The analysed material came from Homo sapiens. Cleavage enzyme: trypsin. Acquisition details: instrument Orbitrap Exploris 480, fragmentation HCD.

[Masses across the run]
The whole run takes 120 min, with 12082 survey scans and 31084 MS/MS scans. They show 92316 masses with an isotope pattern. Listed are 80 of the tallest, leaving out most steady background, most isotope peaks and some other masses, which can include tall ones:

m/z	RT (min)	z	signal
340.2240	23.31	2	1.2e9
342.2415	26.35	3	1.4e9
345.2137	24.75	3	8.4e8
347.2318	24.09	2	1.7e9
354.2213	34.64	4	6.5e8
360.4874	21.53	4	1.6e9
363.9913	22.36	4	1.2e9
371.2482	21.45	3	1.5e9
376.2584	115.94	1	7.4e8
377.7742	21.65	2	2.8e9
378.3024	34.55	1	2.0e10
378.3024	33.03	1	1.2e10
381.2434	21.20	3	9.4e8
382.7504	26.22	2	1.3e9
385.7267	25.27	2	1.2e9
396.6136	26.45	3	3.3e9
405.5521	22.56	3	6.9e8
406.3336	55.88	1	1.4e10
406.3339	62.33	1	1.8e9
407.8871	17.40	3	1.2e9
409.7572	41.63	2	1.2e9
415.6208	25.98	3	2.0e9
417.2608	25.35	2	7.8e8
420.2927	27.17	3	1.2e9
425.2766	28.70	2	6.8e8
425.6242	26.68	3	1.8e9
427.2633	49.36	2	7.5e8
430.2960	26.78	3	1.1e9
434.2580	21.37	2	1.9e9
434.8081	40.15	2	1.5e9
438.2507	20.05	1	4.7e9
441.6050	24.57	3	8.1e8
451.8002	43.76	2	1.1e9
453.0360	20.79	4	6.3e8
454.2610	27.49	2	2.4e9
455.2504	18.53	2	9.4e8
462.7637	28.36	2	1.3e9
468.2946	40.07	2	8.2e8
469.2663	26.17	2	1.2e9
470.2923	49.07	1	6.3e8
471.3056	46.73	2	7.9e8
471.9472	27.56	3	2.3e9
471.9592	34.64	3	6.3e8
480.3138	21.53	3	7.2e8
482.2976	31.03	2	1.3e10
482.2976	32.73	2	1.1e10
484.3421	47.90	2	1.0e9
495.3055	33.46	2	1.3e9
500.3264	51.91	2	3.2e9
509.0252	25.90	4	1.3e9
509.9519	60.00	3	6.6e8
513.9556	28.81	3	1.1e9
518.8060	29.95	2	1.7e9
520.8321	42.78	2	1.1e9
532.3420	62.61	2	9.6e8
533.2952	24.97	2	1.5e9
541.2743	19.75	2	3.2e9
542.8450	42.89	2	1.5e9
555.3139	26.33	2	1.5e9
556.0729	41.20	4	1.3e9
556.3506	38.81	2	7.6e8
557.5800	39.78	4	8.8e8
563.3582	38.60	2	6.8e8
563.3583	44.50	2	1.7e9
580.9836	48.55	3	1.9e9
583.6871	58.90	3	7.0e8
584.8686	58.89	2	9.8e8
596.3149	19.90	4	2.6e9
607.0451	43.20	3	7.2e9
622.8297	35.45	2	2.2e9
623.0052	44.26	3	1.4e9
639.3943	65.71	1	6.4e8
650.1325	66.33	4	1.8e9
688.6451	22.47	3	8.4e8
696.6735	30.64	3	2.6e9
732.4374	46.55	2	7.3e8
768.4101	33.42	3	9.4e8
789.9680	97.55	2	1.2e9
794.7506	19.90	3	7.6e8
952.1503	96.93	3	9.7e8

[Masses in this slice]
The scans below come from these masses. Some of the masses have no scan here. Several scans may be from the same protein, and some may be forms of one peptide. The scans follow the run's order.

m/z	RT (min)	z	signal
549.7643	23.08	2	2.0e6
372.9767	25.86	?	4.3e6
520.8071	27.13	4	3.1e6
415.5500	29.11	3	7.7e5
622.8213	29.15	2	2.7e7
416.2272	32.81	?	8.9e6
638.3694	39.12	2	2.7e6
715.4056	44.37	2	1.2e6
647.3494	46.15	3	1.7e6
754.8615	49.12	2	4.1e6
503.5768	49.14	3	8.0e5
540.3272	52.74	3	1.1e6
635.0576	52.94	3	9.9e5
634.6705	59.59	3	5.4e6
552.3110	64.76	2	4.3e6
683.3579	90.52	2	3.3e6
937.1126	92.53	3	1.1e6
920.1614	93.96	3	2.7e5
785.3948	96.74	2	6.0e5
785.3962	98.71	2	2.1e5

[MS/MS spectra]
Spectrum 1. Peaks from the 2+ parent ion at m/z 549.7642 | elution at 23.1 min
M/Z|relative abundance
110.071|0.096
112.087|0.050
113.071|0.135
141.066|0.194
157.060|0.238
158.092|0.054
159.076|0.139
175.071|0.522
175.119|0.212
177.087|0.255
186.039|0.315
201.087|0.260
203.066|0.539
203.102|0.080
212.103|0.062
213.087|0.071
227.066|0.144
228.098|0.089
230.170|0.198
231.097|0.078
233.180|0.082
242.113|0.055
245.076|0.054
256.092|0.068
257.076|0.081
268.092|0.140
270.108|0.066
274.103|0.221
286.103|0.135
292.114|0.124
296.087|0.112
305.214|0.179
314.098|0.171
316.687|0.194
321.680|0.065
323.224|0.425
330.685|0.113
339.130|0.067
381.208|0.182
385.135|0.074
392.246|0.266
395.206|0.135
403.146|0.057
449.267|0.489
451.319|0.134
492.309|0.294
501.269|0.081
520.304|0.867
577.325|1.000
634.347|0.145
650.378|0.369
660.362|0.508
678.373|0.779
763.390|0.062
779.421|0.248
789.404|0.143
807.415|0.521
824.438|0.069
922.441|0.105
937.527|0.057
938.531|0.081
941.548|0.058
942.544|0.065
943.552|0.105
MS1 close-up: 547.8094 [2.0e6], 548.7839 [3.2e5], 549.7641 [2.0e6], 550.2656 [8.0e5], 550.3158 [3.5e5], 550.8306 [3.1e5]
Best hit: [TMTpro]-SGAGTEDSA 0.99
Protein: Ceruloplasmin (CP, P00450)
Peak assignments:
177.087	y2+
292.114	y3+
392.246	b1+
449.267	b2+
520.304	b3+
577.325	b4+
678.373	b5+
807.415	b6+
922.441	b7+
159.076	y2-H2O+
274.103	y3-H2O+
403.146	y4-H2O+
660.362	b5-H2O+
789.404	b6-H2O+
492.309	a3+
650.378	a5+
779.421	a6+
175.071	internal DS-CO
203.066	internal DS
203.102	internal TE-CO
213.087	internal TE-H2O
227.066	internal ED-H2O
231.097	internal TE
245.076	internal ED
305.214	whole tag

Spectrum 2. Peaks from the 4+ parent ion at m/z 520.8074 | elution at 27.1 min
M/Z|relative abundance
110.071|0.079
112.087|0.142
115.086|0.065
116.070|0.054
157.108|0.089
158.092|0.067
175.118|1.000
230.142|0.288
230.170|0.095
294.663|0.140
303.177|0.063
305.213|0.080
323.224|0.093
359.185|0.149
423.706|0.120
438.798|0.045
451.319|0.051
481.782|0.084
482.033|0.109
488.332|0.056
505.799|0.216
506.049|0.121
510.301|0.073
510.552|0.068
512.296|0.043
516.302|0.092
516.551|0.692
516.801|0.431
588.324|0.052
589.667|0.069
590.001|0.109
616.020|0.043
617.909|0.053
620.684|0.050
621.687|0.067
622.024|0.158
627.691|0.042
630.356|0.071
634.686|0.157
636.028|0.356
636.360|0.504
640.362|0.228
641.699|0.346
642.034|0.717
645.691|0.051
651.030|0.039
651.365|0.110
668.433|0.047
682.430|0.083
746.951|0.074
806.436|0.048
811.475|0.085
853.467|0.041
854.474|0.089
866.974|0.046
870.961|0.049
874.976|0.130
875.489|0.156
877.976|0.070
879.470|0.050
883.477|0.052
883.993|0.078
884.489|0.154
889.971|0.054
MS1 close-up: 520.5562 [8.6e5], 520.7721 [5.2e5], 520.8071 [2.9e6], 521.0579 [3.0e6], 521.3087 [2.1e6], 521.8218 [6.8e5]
Best hit: no confident match

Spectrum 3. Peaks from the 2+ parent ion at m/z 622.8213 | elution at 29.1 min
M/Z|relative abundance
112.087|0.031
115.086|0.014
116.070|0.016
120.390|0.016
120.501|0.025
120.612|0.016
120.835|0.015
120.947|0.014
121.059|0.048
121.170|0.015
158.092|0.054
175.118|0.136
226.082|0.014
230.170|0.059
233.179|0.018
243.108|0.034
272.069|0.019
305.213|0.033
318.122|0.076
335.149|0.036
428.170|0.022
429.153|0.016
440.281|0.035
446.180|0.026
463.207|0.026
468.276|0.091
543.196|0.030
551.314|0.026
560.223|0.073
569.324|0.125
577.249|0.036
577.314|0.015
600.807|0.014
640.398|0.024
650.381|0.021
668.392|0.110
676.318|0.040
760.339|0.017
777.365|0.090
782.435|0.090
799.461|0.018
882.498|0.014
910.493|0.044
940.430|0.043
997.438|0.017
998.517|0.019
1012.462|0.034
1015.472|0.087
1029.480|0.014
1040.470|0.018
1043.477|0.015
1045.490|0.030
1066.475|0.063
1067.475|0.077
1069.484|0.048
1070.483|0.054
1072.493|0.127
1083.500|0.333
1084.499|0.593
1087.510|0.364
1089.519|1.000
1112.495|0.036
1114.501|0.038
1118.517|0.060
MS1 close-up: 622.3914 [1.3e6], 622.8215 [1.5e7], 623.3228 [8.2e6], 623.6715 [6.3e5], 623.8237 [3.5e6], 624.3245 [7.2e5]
Best hit: [TMTpro]-YTVNQC[Carbamidomethyl]R 0.99
Protein: Ceruloplasmin (CP, P00450)
Peak assignments:
175.118	y1+
335.149	y2+
463.207	y3+
577.249	y4+
676.318	y5+
777.365	y6+
468.276	b1+
569.324	b2+
668.392	b3+
782.435	b4+
910.493	b5+
158.092	y1-NH3+
318.122	y2-NH3+
446.180	y3-NH3+
560.223	y4-NH3+
760.339	y6-NH3+
551.314	b2-H2O+
650.381	b3-H2O+
440.281	a1+
640.398	a3+
882.498	a5+
112.087	Imm-R-NH3
305.213	whole tag

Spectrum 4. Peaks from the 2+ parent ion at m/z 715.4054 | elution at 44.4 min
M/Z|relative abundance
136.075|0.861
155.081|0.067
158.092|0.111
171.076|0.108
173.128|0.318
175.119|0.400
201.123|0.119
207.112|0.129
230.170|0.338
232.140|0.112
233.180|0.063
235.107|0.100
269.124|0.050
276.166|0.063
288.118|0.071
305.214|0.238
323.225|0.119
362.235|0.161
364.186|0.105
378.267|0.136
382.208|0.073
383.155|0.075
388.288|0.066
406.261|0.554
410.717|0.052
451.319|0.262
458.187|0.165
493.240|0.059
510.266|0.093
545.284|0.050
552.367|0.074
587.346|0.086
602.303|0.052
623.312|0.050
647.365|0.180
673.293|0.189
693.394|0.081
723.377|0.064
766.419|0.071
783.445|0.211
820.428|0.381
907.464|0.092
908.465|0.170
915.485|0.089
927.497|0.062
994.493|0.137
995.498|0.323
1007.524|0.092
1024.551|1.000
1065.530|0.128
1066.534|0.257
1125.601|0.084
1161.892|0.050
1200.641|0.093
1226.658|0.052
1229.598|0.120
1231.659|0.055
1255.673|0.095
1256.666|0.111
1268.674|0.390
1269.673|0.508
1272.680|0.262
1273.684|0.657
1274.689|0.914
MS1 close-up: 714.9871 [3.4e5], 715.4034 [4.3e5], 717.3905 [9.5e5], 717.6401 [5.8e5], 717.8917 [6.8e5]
Best hit: [TMTpro]-TPGSPGNLQVR 0.99
Protein: Glutaminyl-peptide cyclotransferase-like protein (QPCTL, Q9NXS2)
Peak assignments:
175.119	y1+
783.445	y7+
927.497	y9+
1024.551	y10+
406.261	b1+
647.365	b4+
915.485	b7+
158.092	y1-NH3+
766.419	y7-NH3+
1007.524	y10-NH3+
378.267	a1+
269.124	internal PGN
382.208	internal PGNL
510.266	internal PGNLQ
305.214	whole tag

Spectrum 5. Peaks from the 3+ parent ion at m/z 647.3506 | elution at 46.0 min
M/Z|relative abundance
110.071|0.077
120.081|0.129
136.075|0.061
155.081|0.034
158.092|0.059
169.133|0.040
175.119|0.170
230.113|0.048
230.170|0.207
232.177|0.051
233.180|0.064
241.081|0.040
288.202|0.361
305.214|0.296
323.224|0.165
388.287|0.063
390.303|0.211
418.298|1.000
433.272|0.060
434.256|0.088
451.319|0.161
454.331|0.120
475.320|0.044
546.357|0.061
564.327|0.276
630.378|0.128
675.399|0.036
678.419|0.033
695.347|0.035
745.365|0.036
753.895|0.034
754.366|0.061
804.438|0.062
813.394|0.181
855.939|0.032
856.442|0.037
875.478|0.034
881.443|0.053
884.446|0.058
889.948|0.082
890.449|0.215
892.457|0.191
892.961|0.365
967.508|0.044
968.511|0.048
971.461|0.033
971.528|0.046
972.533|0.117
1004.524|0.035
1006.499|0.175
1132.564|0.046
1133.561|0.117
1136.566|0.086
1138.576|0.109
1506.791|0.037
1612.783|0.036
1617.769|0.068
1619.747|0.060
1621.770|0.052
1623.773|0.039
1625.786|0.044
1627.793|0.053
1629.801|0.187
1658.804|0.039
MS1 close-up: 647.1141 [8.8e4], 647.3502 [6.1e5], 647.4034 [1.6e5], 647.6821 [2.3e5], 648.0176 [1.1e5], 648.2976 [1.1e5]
Best hit: [TMTpro]-EYTDASFTNRK[TMTpro] 0.95
Protein: Ceruloplasmin (CP, P00450)
Peak assignments:
451.319	y1+
564.327	y7++
1506.791	y10+
753.895	y10++
434.256	b1+
813.394	b4+
971.461	b6+
745.365	b10++
120.081	Imm-F
136.075	Imm-Y
305.214	whole tag

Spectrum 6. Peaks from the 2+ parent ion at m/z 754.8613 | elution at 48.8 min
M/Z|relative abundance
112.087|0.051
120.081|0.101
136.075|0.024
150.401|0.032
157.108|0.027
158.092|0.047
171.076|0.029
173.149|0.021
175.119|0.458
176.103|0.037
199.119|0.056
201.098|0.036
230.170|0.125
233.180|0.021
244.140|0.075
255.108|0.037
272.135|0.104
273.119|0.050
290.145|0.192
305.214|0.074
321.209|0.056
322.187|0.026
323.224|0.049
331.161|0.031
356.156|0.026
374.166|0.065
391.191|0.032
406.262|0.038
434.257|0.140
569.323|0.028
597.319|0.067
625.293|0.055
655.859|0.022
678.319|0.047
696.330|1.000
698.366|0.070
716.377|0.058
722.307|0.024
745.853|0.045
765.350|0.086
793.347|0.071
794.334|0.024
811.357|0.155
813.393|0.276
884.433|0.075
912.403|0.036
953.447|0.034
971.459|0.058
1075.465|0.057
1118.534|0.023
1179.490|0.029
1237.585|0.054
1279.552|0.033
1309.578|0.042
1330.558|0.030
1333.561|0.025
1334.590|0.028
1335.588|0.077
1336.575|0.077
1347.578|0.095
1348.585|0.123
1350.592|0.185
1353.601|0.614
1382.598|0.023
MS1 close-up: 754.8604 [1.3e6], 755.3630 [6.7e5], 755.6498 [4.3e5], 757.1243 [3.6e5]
Compared with scan 5, the neutral mass is about 431.32 Da lighter. Recurring here: scan 5's b1+, b4+ and b6+. Moved by the same mass: scan 5's y10+ to 1075.465 (y9+ here).
Best hit: [TMTpro]-EYTDASFTN[Deamidated]R 0.99
Protein: Ceruloplasmin (CP, P00450)
Peak assignments:
175.119	y1+
290.145	y2+
391.191	y3+
625.293	y5+
696.330	y6+
811.357	y7+
912.403	y8+
1075.465	y9+
434.257	b1+
597.319	b2+
698.366	b3+
813.393	b4+
884.433	b5+
971.459	b6+
1118.534	b7+
157.108	y1-H2O+
158.092	y1-NH3+
272.135	y2-H2O+
273.119	y2-NH3+
374.166	y3-NH3+
678.319	y6-H2O+
793.347	y7-H2O+
794.334	y7-NH3+
953.447	b6-H2O+
406.262	a1+
569.323	a2+
745.853	prec-H2O++
112.087	Imm-R-NH3
120.081	Imm-F
136.075	Imm-Y
305.214	whole tag

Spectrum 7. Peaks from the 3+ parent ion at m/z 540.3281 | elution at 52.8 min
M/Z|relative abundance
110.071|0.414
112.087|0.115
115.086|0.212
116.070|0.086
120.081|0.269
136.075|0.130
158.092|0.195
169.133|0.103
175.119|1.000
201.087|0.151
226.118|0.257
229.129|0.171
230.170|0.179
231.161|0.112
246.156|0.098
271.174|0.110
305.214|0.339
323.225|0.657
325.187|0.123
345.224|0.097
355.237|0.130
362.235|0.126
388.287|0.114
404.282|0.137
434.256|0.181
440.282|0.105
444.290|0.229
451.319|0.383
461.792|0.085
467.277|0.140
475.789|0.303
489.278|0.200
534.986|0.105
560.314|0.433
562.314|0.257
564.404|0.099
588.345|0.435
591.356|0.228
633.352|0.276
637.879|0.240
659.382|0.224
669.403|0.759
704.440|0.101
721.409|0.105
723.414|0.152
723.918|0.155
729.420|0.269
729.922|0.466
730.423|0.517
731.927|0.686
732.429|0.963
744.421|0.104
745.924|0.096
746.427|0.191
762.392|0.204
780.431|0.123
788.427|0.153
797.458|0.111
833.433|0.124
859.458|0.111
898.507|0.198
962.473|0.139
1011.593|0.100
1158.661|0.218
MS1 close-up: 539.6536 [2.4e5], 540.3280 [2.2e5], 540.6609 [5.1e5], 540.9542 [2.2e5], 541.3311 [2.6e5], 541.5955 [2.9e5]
Best hit: [TMTpro]-RFLTQPQVVAR 0.99
Protein: Synaptogyrin-2 (SYNGR2, O43760)
Peak assignments:
175.119	y1+
246.156	y2+
345.224	y3+
444.290	y4+
669.403	y6+
797.458	y7+
898.507	y8+
1011.593	y9+
1158.661	y10+
231.161	b1++
475.789	b5++
588.345	b7++
637.879	b8++
158.092	y1-NH3+
229.129	y2-NH3+
780.431	y7-NH3+
591.356	b2-NH3+
704.440	b3-NH3+
467.277	b5-NH3++
325.187	internal PQV
112.087	Imm-R-NH3
120.081	Imm-F
305.214	whole tag

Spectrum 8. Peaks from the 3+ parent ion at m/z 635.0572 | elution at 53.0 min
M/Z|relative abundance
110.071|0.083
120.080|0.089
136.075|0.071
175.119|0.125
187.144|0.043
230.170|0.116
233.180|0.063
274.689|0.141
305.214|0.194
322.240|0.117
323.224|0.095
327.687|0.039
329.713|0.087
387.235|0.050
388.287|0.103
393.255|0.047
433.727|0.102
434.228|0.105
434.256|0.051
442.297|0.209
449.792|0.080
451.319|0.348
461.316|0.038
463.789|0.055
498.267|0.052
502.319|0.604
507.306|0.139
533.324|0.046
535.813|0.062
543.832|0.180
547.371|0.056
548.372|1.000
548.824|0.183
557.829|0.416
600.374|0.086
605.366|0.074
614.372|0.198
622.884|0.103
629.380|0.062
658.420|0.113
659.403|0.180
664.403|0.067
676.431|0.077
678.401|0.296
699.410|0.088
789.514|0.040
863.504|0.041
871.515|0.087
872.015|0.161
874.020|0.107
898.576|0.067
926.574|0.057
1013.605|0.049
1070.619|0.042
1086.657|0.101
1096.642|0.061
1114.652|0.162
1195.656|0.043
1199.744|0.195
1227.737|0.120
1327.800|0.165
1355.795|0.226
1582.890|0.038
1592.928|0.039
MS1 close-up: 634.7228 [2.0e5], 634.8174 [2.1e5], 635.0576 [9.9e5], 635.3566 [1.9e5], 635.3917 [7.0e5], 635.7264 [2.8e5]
Best hit: [TMTpro]-RPASPISTIQPK[TMTpro] 0.99
Protein: Complement component C8 gamma chain (C8G, P07360)
Peak assignments:
451.319	y1+
548.372	y2+
274.689	y2++
676.431	y3+
789.514	y4+
461.316	b1+
926.574	b6+
463.789	b6++
1013.605	b7+
507.306	b7++
1114.652	b8+
557.829	b8++
1227.737	b9+
614.372	b9++
1355.795	b10+
678.401	b10++
658.420	y3-H2O+
659.403	y3-NH3+
1327.800	y10-H2O+
664.403	y10-H2O++
699.410	b4-NH3+
1096.642	b8-H2O+
548.824	b8-H2O++
605.366	b9-H2O++
898.576	a6+
1086.657	a8+
1199.744	a9+
629.380	prec-NH3+++
305.214	whole tag

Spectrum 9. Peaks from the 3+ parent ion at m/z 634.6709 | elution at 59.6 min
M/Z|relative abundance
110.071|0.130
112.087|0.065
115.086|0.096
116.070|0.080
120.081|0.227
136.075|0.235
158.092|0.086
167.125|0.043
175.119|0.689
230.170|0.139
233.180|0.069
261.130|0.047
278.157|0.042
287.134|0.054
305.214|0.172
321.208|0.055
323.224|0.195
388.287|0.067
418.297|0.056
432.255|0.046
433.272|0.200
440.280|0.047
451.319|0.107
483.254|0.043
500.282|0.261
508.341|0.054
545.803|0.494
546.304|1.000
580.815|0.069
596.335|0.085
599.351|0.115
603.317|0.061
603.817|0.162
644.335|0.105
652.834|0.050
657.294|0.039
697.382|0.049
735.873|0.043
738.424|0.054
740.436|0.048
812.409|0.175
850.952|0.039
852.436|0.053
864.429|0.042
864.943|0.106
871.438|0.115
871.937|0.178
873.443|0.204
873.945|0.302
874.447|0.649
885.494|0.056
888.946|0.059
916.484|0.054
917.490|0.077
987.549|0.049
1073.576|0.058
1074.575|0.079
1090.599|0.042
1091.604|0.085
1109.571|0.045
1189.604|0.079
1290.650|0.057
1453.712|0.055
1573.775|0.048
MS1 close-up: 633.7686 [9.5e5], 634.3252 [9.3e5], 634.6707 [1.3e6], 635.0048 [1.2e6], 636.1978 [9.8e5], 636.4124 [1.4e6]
Best hit: [TMTpro]-QYTDSTFRVPVER 0.99
Protein: Ceruloplasmin (CP, P00450)
Peak assignments:
175.119	y1+
500.282	y4+
599.351	y5+
1090.599	y9+
545.803	y9++
603.317	y10++
433.272	b1+
596.335	b2+
697.382	b3+
812.409	b4+
158.092	y1-NH3+
287.134	y2-NH3+
483.254	y4-NH3+
738.424	y6-NH3+
885.494	y7-NH3+
1073.576	y9-NH3+
112.087	Imm-R-NH3
120.081	Imm-F
136.075	Imm-Y
305.214	whole tag

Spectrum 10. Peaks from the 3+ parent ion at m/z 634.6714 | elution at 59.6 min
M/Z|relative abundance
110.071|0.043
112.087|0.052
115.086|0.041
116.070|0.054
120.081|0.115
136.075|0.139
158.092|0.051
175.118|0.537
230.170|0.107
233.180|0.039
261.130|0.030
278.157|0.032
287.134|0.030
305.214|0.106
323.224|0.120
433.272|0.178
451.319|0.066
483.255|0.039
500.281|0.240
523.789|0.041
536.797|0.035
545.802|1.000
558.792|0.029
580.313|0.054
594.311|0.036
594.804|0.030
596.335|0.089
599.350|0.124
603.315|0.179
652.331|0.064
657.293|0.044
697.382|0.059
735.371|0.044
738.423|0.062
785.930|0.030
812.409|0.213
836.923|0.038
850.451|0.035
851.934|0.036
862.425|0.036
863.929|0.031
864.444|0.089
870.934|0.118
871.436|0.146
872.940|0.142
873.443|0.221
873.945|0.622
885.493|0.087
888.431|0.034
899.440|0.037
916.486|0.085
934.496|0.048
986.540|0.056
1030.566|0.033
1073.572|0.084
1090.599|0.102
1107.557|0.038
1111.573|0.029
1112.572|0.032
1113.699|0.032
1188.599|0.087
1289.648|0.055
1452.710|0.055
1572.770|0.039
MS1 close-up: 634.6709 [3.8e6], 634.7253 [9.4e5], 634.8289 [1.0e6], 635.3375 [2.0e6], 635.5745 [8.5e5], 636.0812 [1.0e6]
Same precursor as scan 9 and at about the same time. Recurring here: scan 9's b3+, b4+, y1+, y4+, y5+, y9+, y9++ and y10++.
Best hit: [TMTpro]-QYTDSTFRVPVER 0.99
Protein: Ceruloplasmin (CP, P00450)
Peak assignments:
175.118	y1+
500.281	y4+
599.350	y5+
1090.599	y9+
545.802	y9++
603.315	y10++
735.371	y12++
433.272	b1+
596.335	b2+
697.382	b3+
812.409	b4+
899.440	b5+
652.331	b8++
864.444	b12++
158.092	y1-NH3+
287.134	y2-NH3+
483.255	y4-NH3+
738.423	y6-NH3+
885.493	y7-NH3+
986.540	y8-NH3+
1073.572	y9-NH3+
536.797	y9-H2O++
1188.599	y10-NH3+
594.311	y10-H2O++
594.804	y10-NH3++
1289.648	y11-NH3+
1452.710	y12-NH3+
112.087	Imm-R-NH3
120.081	Imm-F
136.075	Imm-Y
305.214	whole tag

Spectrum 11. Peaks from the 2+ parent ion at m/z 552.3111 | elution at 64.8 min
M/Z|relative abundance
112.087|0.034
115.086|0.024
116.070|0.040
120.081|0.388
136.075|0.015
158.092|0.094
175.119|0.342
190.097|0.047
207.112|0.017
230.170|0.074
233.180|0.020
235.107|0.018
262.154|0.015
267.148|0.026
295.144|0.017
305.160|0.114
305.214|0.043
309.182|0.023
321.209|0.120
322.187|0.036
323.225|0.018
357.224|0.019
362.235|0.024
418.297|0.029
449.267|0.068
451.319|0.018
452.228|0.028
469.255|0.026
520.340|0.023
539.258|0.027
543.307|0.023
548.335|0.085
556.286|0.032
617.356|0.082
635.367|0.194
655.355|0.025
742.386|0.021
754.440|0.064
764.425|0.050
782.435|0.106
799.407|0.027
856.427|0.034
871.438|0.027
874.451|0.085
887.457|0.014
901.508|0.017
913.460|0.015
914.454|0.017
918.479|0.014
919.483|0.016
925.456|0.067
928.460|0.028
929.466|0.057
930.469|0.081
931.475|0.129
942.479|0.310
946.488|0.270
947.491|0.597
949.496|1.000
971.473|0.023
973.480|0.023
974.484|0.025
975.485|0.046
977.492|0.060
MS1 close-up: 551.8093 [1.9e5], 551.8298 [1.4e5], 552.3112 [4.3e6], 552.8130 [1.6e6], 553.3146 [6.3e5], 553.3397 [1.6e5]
Best hit: [TMTpro]-GSVSFFR 0.99
Protein: Microfibril-associated glycoprotein 4 (MFAP4, P55083)
Peak assignments:
175.119	y1+
322.187	y2+
469.255	y3+
556.286	y4+
655.355	y5+
742.386	y6+
362.235	b1+
449.267	b2+
548.335	b3+
635.367	b4+
782.435	b5+
158.092	y1-NH3+
305.160	y2-NH3+
452.228	y3-NH3+
539.258	y4-NH3+
617.356	b4-H2O+
764.425	b5-H2O+
520.340	a3+
754.440	a5+
543.307	prec-H2O++
112.087	Imm-R-NH3
120.081	Imm-F
305.214	whole tag

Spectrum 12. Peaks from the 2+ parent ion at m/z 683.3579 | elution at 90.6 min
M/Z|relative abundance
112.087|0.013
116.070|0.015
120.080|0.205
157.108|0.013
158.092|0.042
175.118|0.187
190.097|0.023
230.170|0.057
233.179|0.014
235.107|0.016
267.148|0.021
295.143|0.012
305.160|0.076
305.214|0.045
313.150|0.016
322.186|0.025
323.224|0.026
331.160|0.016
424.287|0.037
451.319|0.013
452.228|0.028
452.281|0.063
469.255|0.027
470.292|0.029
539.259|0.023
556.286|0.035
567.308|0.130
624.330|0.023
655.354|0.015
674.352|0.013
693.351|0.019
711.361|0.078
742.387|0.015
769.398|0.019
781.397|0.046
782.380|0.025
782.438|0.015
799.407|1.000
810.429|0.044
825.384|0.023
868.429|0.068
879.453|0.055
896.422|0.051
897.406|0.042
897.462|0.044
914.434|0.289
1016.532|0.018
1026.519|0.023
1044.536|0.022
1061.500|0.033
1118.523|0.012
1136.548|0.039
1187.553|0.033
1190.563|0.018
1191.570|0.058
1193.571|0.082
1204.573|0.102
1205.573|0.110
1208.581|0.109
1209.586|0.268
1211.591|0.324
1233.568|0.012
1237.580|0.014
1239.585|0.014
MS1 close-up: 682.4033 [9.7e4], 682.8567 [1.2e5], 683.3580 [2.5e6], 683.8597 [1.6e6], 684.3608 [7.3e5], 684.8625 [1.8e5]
Against scan 11, the neutral mass is about 262.09 Da heavier. The peaks in common include that scan's y1+, y2+, y3+, y4+, y5+ and y6+. Moved by the same mass: that scan's b1+ to 624.330 (b3+ here), b2+ to 711.361 (b4+ here), b3+ to 810.429 (b5+ here), b4+ to 897.462 (b6+ here), b5+ to 1044.536 (b7+ here).
Best hit: [TMTpro]-FN[Deamidated]GSVSFFR 0.99
Protein: Microfibril-associated glycoprotein 4 (MFAP4, P55083)
Peak assignments:
175.118	y1+
322.186	y2+
469.255	y3+
556.286	y4+
655.354	y5+
742.387	y6+
799.407	y7+
914.434	y8+
452.281	b1+
567.308	b2+
624.330	b3+
711.361	b4+
810.429	b5+
897.462	b6+
1044.536	b7+
157.108	y1-H2O+
158.092	y1-NH3+
305.160	y2-NH3+
452.228	y3-NH3+
539.259	y4-NH3+
781.397	y7-H2O+
782.380	y7-NH3+
896.422	y8-H2O+
897.406	y8-NH3+
693.351	b4-H2O+
879.453	b6-H2O+
1026.519	b7-H2O+
424.287	a1+
782.438	a5+
1016.532	a7+
674.352	prec-H2O++
235.107	internal SF
267.148	internal FF-CO
295.143	internal FF
331.160	internal GSVS
112.087	Imm-R-NH3
120.080	Imm-F
305.214	whole tag

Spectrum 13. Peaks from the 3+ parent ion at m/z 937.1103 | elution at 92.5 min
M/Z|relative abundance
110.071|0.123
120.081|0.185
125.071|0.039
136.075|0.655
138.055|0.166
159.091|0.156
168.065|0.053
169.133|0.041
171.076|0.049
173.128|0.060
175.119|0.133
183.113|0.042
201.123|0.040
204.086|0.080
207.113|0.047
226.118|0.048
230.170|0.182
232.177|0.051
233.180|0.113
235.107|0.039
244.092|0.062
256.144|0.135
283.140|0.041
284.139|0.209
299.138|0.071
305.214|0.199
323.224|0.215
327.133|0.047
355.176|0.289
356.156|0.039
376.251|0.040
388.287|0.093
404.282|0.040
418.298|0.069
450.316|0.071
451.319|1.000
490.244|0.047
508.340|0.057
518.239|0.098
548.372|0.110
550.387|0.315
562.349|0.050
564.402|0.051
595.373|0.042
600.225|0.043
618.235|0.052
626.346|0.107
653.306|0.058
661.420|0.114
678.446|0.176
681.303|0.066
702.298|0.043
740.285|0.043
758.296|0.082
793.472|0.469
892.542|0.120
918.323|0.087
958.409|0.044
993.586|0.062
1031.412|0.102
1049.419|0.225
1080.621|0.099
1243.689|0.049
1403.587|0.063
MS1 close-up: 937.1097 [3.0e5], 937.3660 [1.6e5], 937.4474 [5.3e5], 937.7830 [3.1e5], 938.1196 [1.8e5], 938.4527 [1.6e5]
Best hit: SGAGTEDSAC[Carbamidomethyl]IPWAYYSTVDQVK[TMTpro] 0.99
Protein: Ceruloplasmin (CP, P00450)
Peak assignments:
451.319	y1+
550.387	y2+
678.446	y3+
793.472	y4+
892.542	y5+
993.586	y6+
1080.621	y7+
1243.689	y8+
618.235	b7+
1049.419	b11+
1403.587	b14+
661.420	y3-NH3+
356.156	b5-H2O+
600.225	b7-H2O+
758.296	b9-H2O+
918.323	b10-H2O+
1031.412	b11-H2O+
173.128	internal TV-CO
183.113	internal TV-H2O
201.123	internal TV
207.113	internal AY-CO
235.107	internal AY
244.092	internal DQ
256.144	internal PW-CO
284.139	internal PW
299.138	internal YY-CO
327.133	internal YY
355.176	internal PWA
518.239	internal PWAY
681.303	internal PWAYY
136.075	Imm-Y
159.091	Imm-W
305.214	whole tag

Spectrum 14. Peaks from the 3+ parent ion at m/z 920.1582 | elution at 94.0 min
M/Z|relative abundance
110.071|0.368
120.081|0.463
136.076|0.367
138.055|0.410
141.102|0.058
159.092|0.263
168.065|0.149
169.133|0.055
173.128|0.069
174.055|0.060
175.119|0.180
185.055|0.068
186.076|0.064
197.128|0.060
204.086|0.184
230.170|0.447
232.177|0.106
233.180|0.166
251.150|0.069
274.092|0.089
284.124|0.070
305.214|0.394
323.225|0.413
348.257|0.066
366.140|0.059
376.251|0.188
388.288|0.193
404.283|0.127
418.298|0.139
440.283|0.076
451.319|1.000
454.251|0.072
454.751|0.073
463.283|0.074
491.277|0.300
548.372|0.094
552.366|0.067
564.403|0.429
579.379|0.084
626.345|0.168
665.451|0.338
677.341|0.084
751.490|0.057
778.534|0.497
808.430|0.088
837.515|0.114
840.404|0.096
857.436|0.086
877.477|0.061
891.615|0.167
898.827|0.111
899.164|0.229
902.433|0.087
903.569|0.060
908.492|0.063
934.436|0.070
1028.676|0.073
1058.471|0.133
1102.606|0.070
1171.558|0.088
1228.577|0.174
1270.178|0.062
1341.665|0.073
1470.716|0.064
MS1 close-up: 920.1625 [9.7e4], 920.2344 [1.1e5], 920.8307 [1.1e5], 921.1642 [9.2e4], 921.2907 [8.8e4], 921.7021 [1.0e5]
Best hit: [TMTpro]-ADGEYW[Dioxidation]LGLQNM[Oxidation]HLLTLK[TMTpro] 0.90
Protein: Microfibril-associated glycoprotein 4 (MFAP4, P55083)
Peak assignments:
451.319	y1+
564.403	y2+
665.451	y3+
778.534	y4+
891.615	y5+
1028.676	y6+
376.251	b1+
491.277	b2+
677.341	b4+
840.404	b5+
1058.471	b6+
1171.558	b7+
1228.577	b8+
1341.665	b9+
934.436	b13++
348.257	a1+
463.283	a2+
898.827	prec-CH4SO+++
251.150	internal HL
110.071	Imm-H
136.076	Imm-Y
159.092	Imm-W
305.214	whole tag
899.164	prec-CH4SO+++ M+1

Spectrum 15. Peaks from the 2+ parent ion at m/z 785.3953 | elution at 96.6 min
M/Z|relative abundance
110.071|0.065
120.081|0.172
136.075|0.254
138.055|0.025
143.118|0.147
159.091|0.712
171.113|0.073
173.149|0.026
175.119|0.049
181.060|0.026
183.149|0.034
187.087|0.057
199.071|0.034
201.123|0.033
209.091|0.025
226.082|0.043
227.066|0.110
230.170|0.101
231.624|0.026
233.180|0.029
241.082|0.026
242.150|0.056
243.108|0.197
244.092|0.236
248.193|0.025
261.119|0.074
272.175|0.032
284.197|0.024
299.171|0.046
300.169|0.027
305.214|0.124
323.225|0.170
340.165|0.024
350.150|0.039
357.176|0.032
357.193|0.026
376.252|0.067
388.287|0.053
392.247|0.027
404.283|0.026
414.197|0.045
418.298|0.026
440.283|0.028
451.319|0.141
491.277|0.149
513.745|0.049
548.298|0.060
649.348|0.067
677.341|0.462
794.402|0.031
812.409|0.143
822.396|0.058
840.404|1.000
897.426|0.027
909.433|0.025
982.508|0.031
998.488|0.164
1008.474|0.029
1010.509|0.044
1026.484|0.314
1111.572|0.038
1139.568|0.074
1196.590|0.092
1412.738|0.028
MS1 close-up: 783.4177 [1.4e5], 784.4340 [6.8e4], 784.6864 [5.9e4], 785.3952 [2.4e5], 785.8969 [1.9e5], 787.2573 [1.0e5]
Compared with scan 14, the neutral mass is about 1188.68 Da lighter. Shared peaks include scan 14's b1+, b2+, b4+ and b5+.
Best hit: [TMTpro]-ADGEYWLGLQN 0.99
Protein: Microfibril-associated glycoprotein 4 (MFAP4, P55083)
Peak assignments:
261.119	y2+
376.252	b1+
491.277	b2+
548.298	b3+
677.341	b4+
840.404	b5+
1026.484	b6+
1139.568	b7+
1196.590	b8+
243.108	y2-H2O+
244.092	y2-NH3+
357.176	y3-NH3+
414.197	y4-NH3+
822.396	b5-H2O+
1008.474	b6-H2O+
649.348	a4+
812.409	a5+
998.488	a6+
1111.572	a7+
143.118	internal LG-CO
171.113	internal LG
242.150	internal LQ
272.175	internal WL-CO
284.197	internal LGL
299.171	internal GLQ
300.169	internal WL
350.150	internal YW
357.193	internal WLG
136.075	Imm-Y
159.091	Imm-W
305.214	whole tag

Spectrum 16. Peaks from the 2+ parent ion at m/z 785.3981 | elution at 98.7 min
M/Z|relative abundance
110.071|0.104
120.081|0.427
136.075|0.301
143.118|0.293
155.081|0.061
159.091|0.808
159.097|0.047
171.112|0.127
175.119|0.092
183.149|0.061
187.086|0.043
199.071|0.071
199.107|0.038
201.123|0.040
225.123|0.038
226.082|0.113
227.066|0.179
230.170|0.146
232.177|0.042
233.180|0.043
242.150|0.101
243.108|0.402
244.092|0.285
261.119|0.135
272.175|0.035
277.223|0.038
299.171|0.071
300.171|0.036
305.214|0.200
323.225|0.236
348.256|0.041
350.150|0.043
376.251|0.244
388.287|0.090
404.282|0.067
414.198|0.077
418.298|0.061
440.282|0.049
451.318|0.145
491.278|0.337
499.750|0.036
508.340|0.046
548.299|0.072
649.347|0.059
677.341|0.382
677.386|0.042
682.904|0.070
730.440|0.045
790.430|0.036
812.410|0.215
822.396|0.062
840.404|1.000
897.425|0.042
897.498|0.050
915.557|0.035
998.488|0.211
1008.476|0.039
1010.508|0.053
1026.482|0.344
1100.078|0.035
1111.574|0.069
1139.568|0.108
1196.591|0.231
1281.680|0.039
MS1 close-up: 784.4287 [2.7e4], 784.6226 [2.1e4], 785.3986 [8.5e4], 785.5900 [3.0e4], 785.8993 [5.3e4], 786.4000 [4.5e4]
Same precursor as scan 15, but 2 min later. The peaks in common include that scan's b2+, b3+, b4+, b5+, b6+, b7+, b8+ and y2+.
Best hit: [TMTpro]-ADGEYWLGLQN 0.99
Protein: Microfibril-associated glycoprotein 4 (MFAP4, P55083)
Peak assignments:
261.119	y2+
376.251	b1+
491.278	b2+
548.299	b3+
677.341	b4+
840.404	b5+
1026.482	b6+
1139.568	b7+
1196.591	b8+
243.108	y2-H2O+
244.092	y2-NH3+
414.198	y4-NH3+
822.396	b5-H2O+
1008.476	b6-H2O+
348.256	a1+
649.347	a4+
812.410	a5+
998.488	a6+
1111.574	a7+
143.118	internal LG-CO
171.112	internal LG
242.150	internal LQ
272.175	internal WL-CO
299.171	internal GLQ
300.171	internal WL
350.150	internal YW
136.075	Imm-Y
159.091	Imm-W
305.214	whole tag

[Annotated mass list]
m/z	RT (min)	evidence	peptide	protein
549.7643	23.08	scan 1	[TMTpro]-SGAGTEDSA	CP
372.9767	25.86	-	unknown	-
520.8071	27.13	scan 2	unknown	-
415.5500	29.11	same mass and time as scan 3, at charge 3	[TMTpro]-YTVNQC[Carbamidomethyl]R	CP
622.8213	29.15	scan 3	[TMTpro]-YTVNQC[Carbamidomethyl]R	CP
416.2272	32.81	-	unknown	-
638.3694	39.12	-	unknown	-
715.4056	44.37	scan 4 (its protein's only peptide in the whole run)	[TMTpro]-TPGSPGNLQVR	QPCTL (rests on one peptide)
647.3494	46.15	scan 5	[TMTpro]-EYTDASFTNRK[TMTpro]	CP
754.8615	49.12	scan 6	[TMTpro]-EYTDASFTN[Deamidated]R	CP
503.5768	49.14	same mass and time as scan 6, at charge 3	[TMTpro]-EYTDASFTN[Deamidated]R	CP
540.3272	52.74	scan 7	[TMTpro]-RFLTQPQVVAR	SYNGR2
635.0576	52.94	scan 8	[TMTpro]-RPASPISTIQPK[TMTpro]	C8G
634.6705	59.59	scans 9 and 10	[TMTpro]-QYTDSTFRVPVER	CP
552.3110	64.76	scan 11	[TMTpro]-GSVSFFR	MFAP4
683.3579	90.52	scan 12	[TMTpro]-FN[Deamidated]GSVSFFR	MFAP4
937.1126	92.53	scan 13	SGAGTEDSAC[Carbamidomethyl]IPWAYYSTVDQVK[TMTpro]	CP
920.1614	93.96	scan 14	[TMTpro]-ADGEYW[Dioxidation]LGLQNM[Oxidation]HLLTLK[TMTpro]	MFAP4
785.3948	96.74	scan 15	[TMTpro]-ADGEYWLGLQN	MFAP4
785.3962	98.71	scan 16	[TMTpro]-ADGEYWLGLQN	MFAP4

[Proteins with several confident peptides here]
- Scans 1, 3, 5, 6, 9, 10 and 13: 6 peptides of Ceruloplasmin (CP, P00450). These scans cover residues 427-437, 713-719, 786-798 and 865-887 of its 1065 residues.
- Scans 11, 12, 14, 15 and 16: 4 peptides of Microfibril-associated glycoprotein 4 (MFAP4, P55083). These scans cover residues 86-94 and 106-123 of its 255 residues.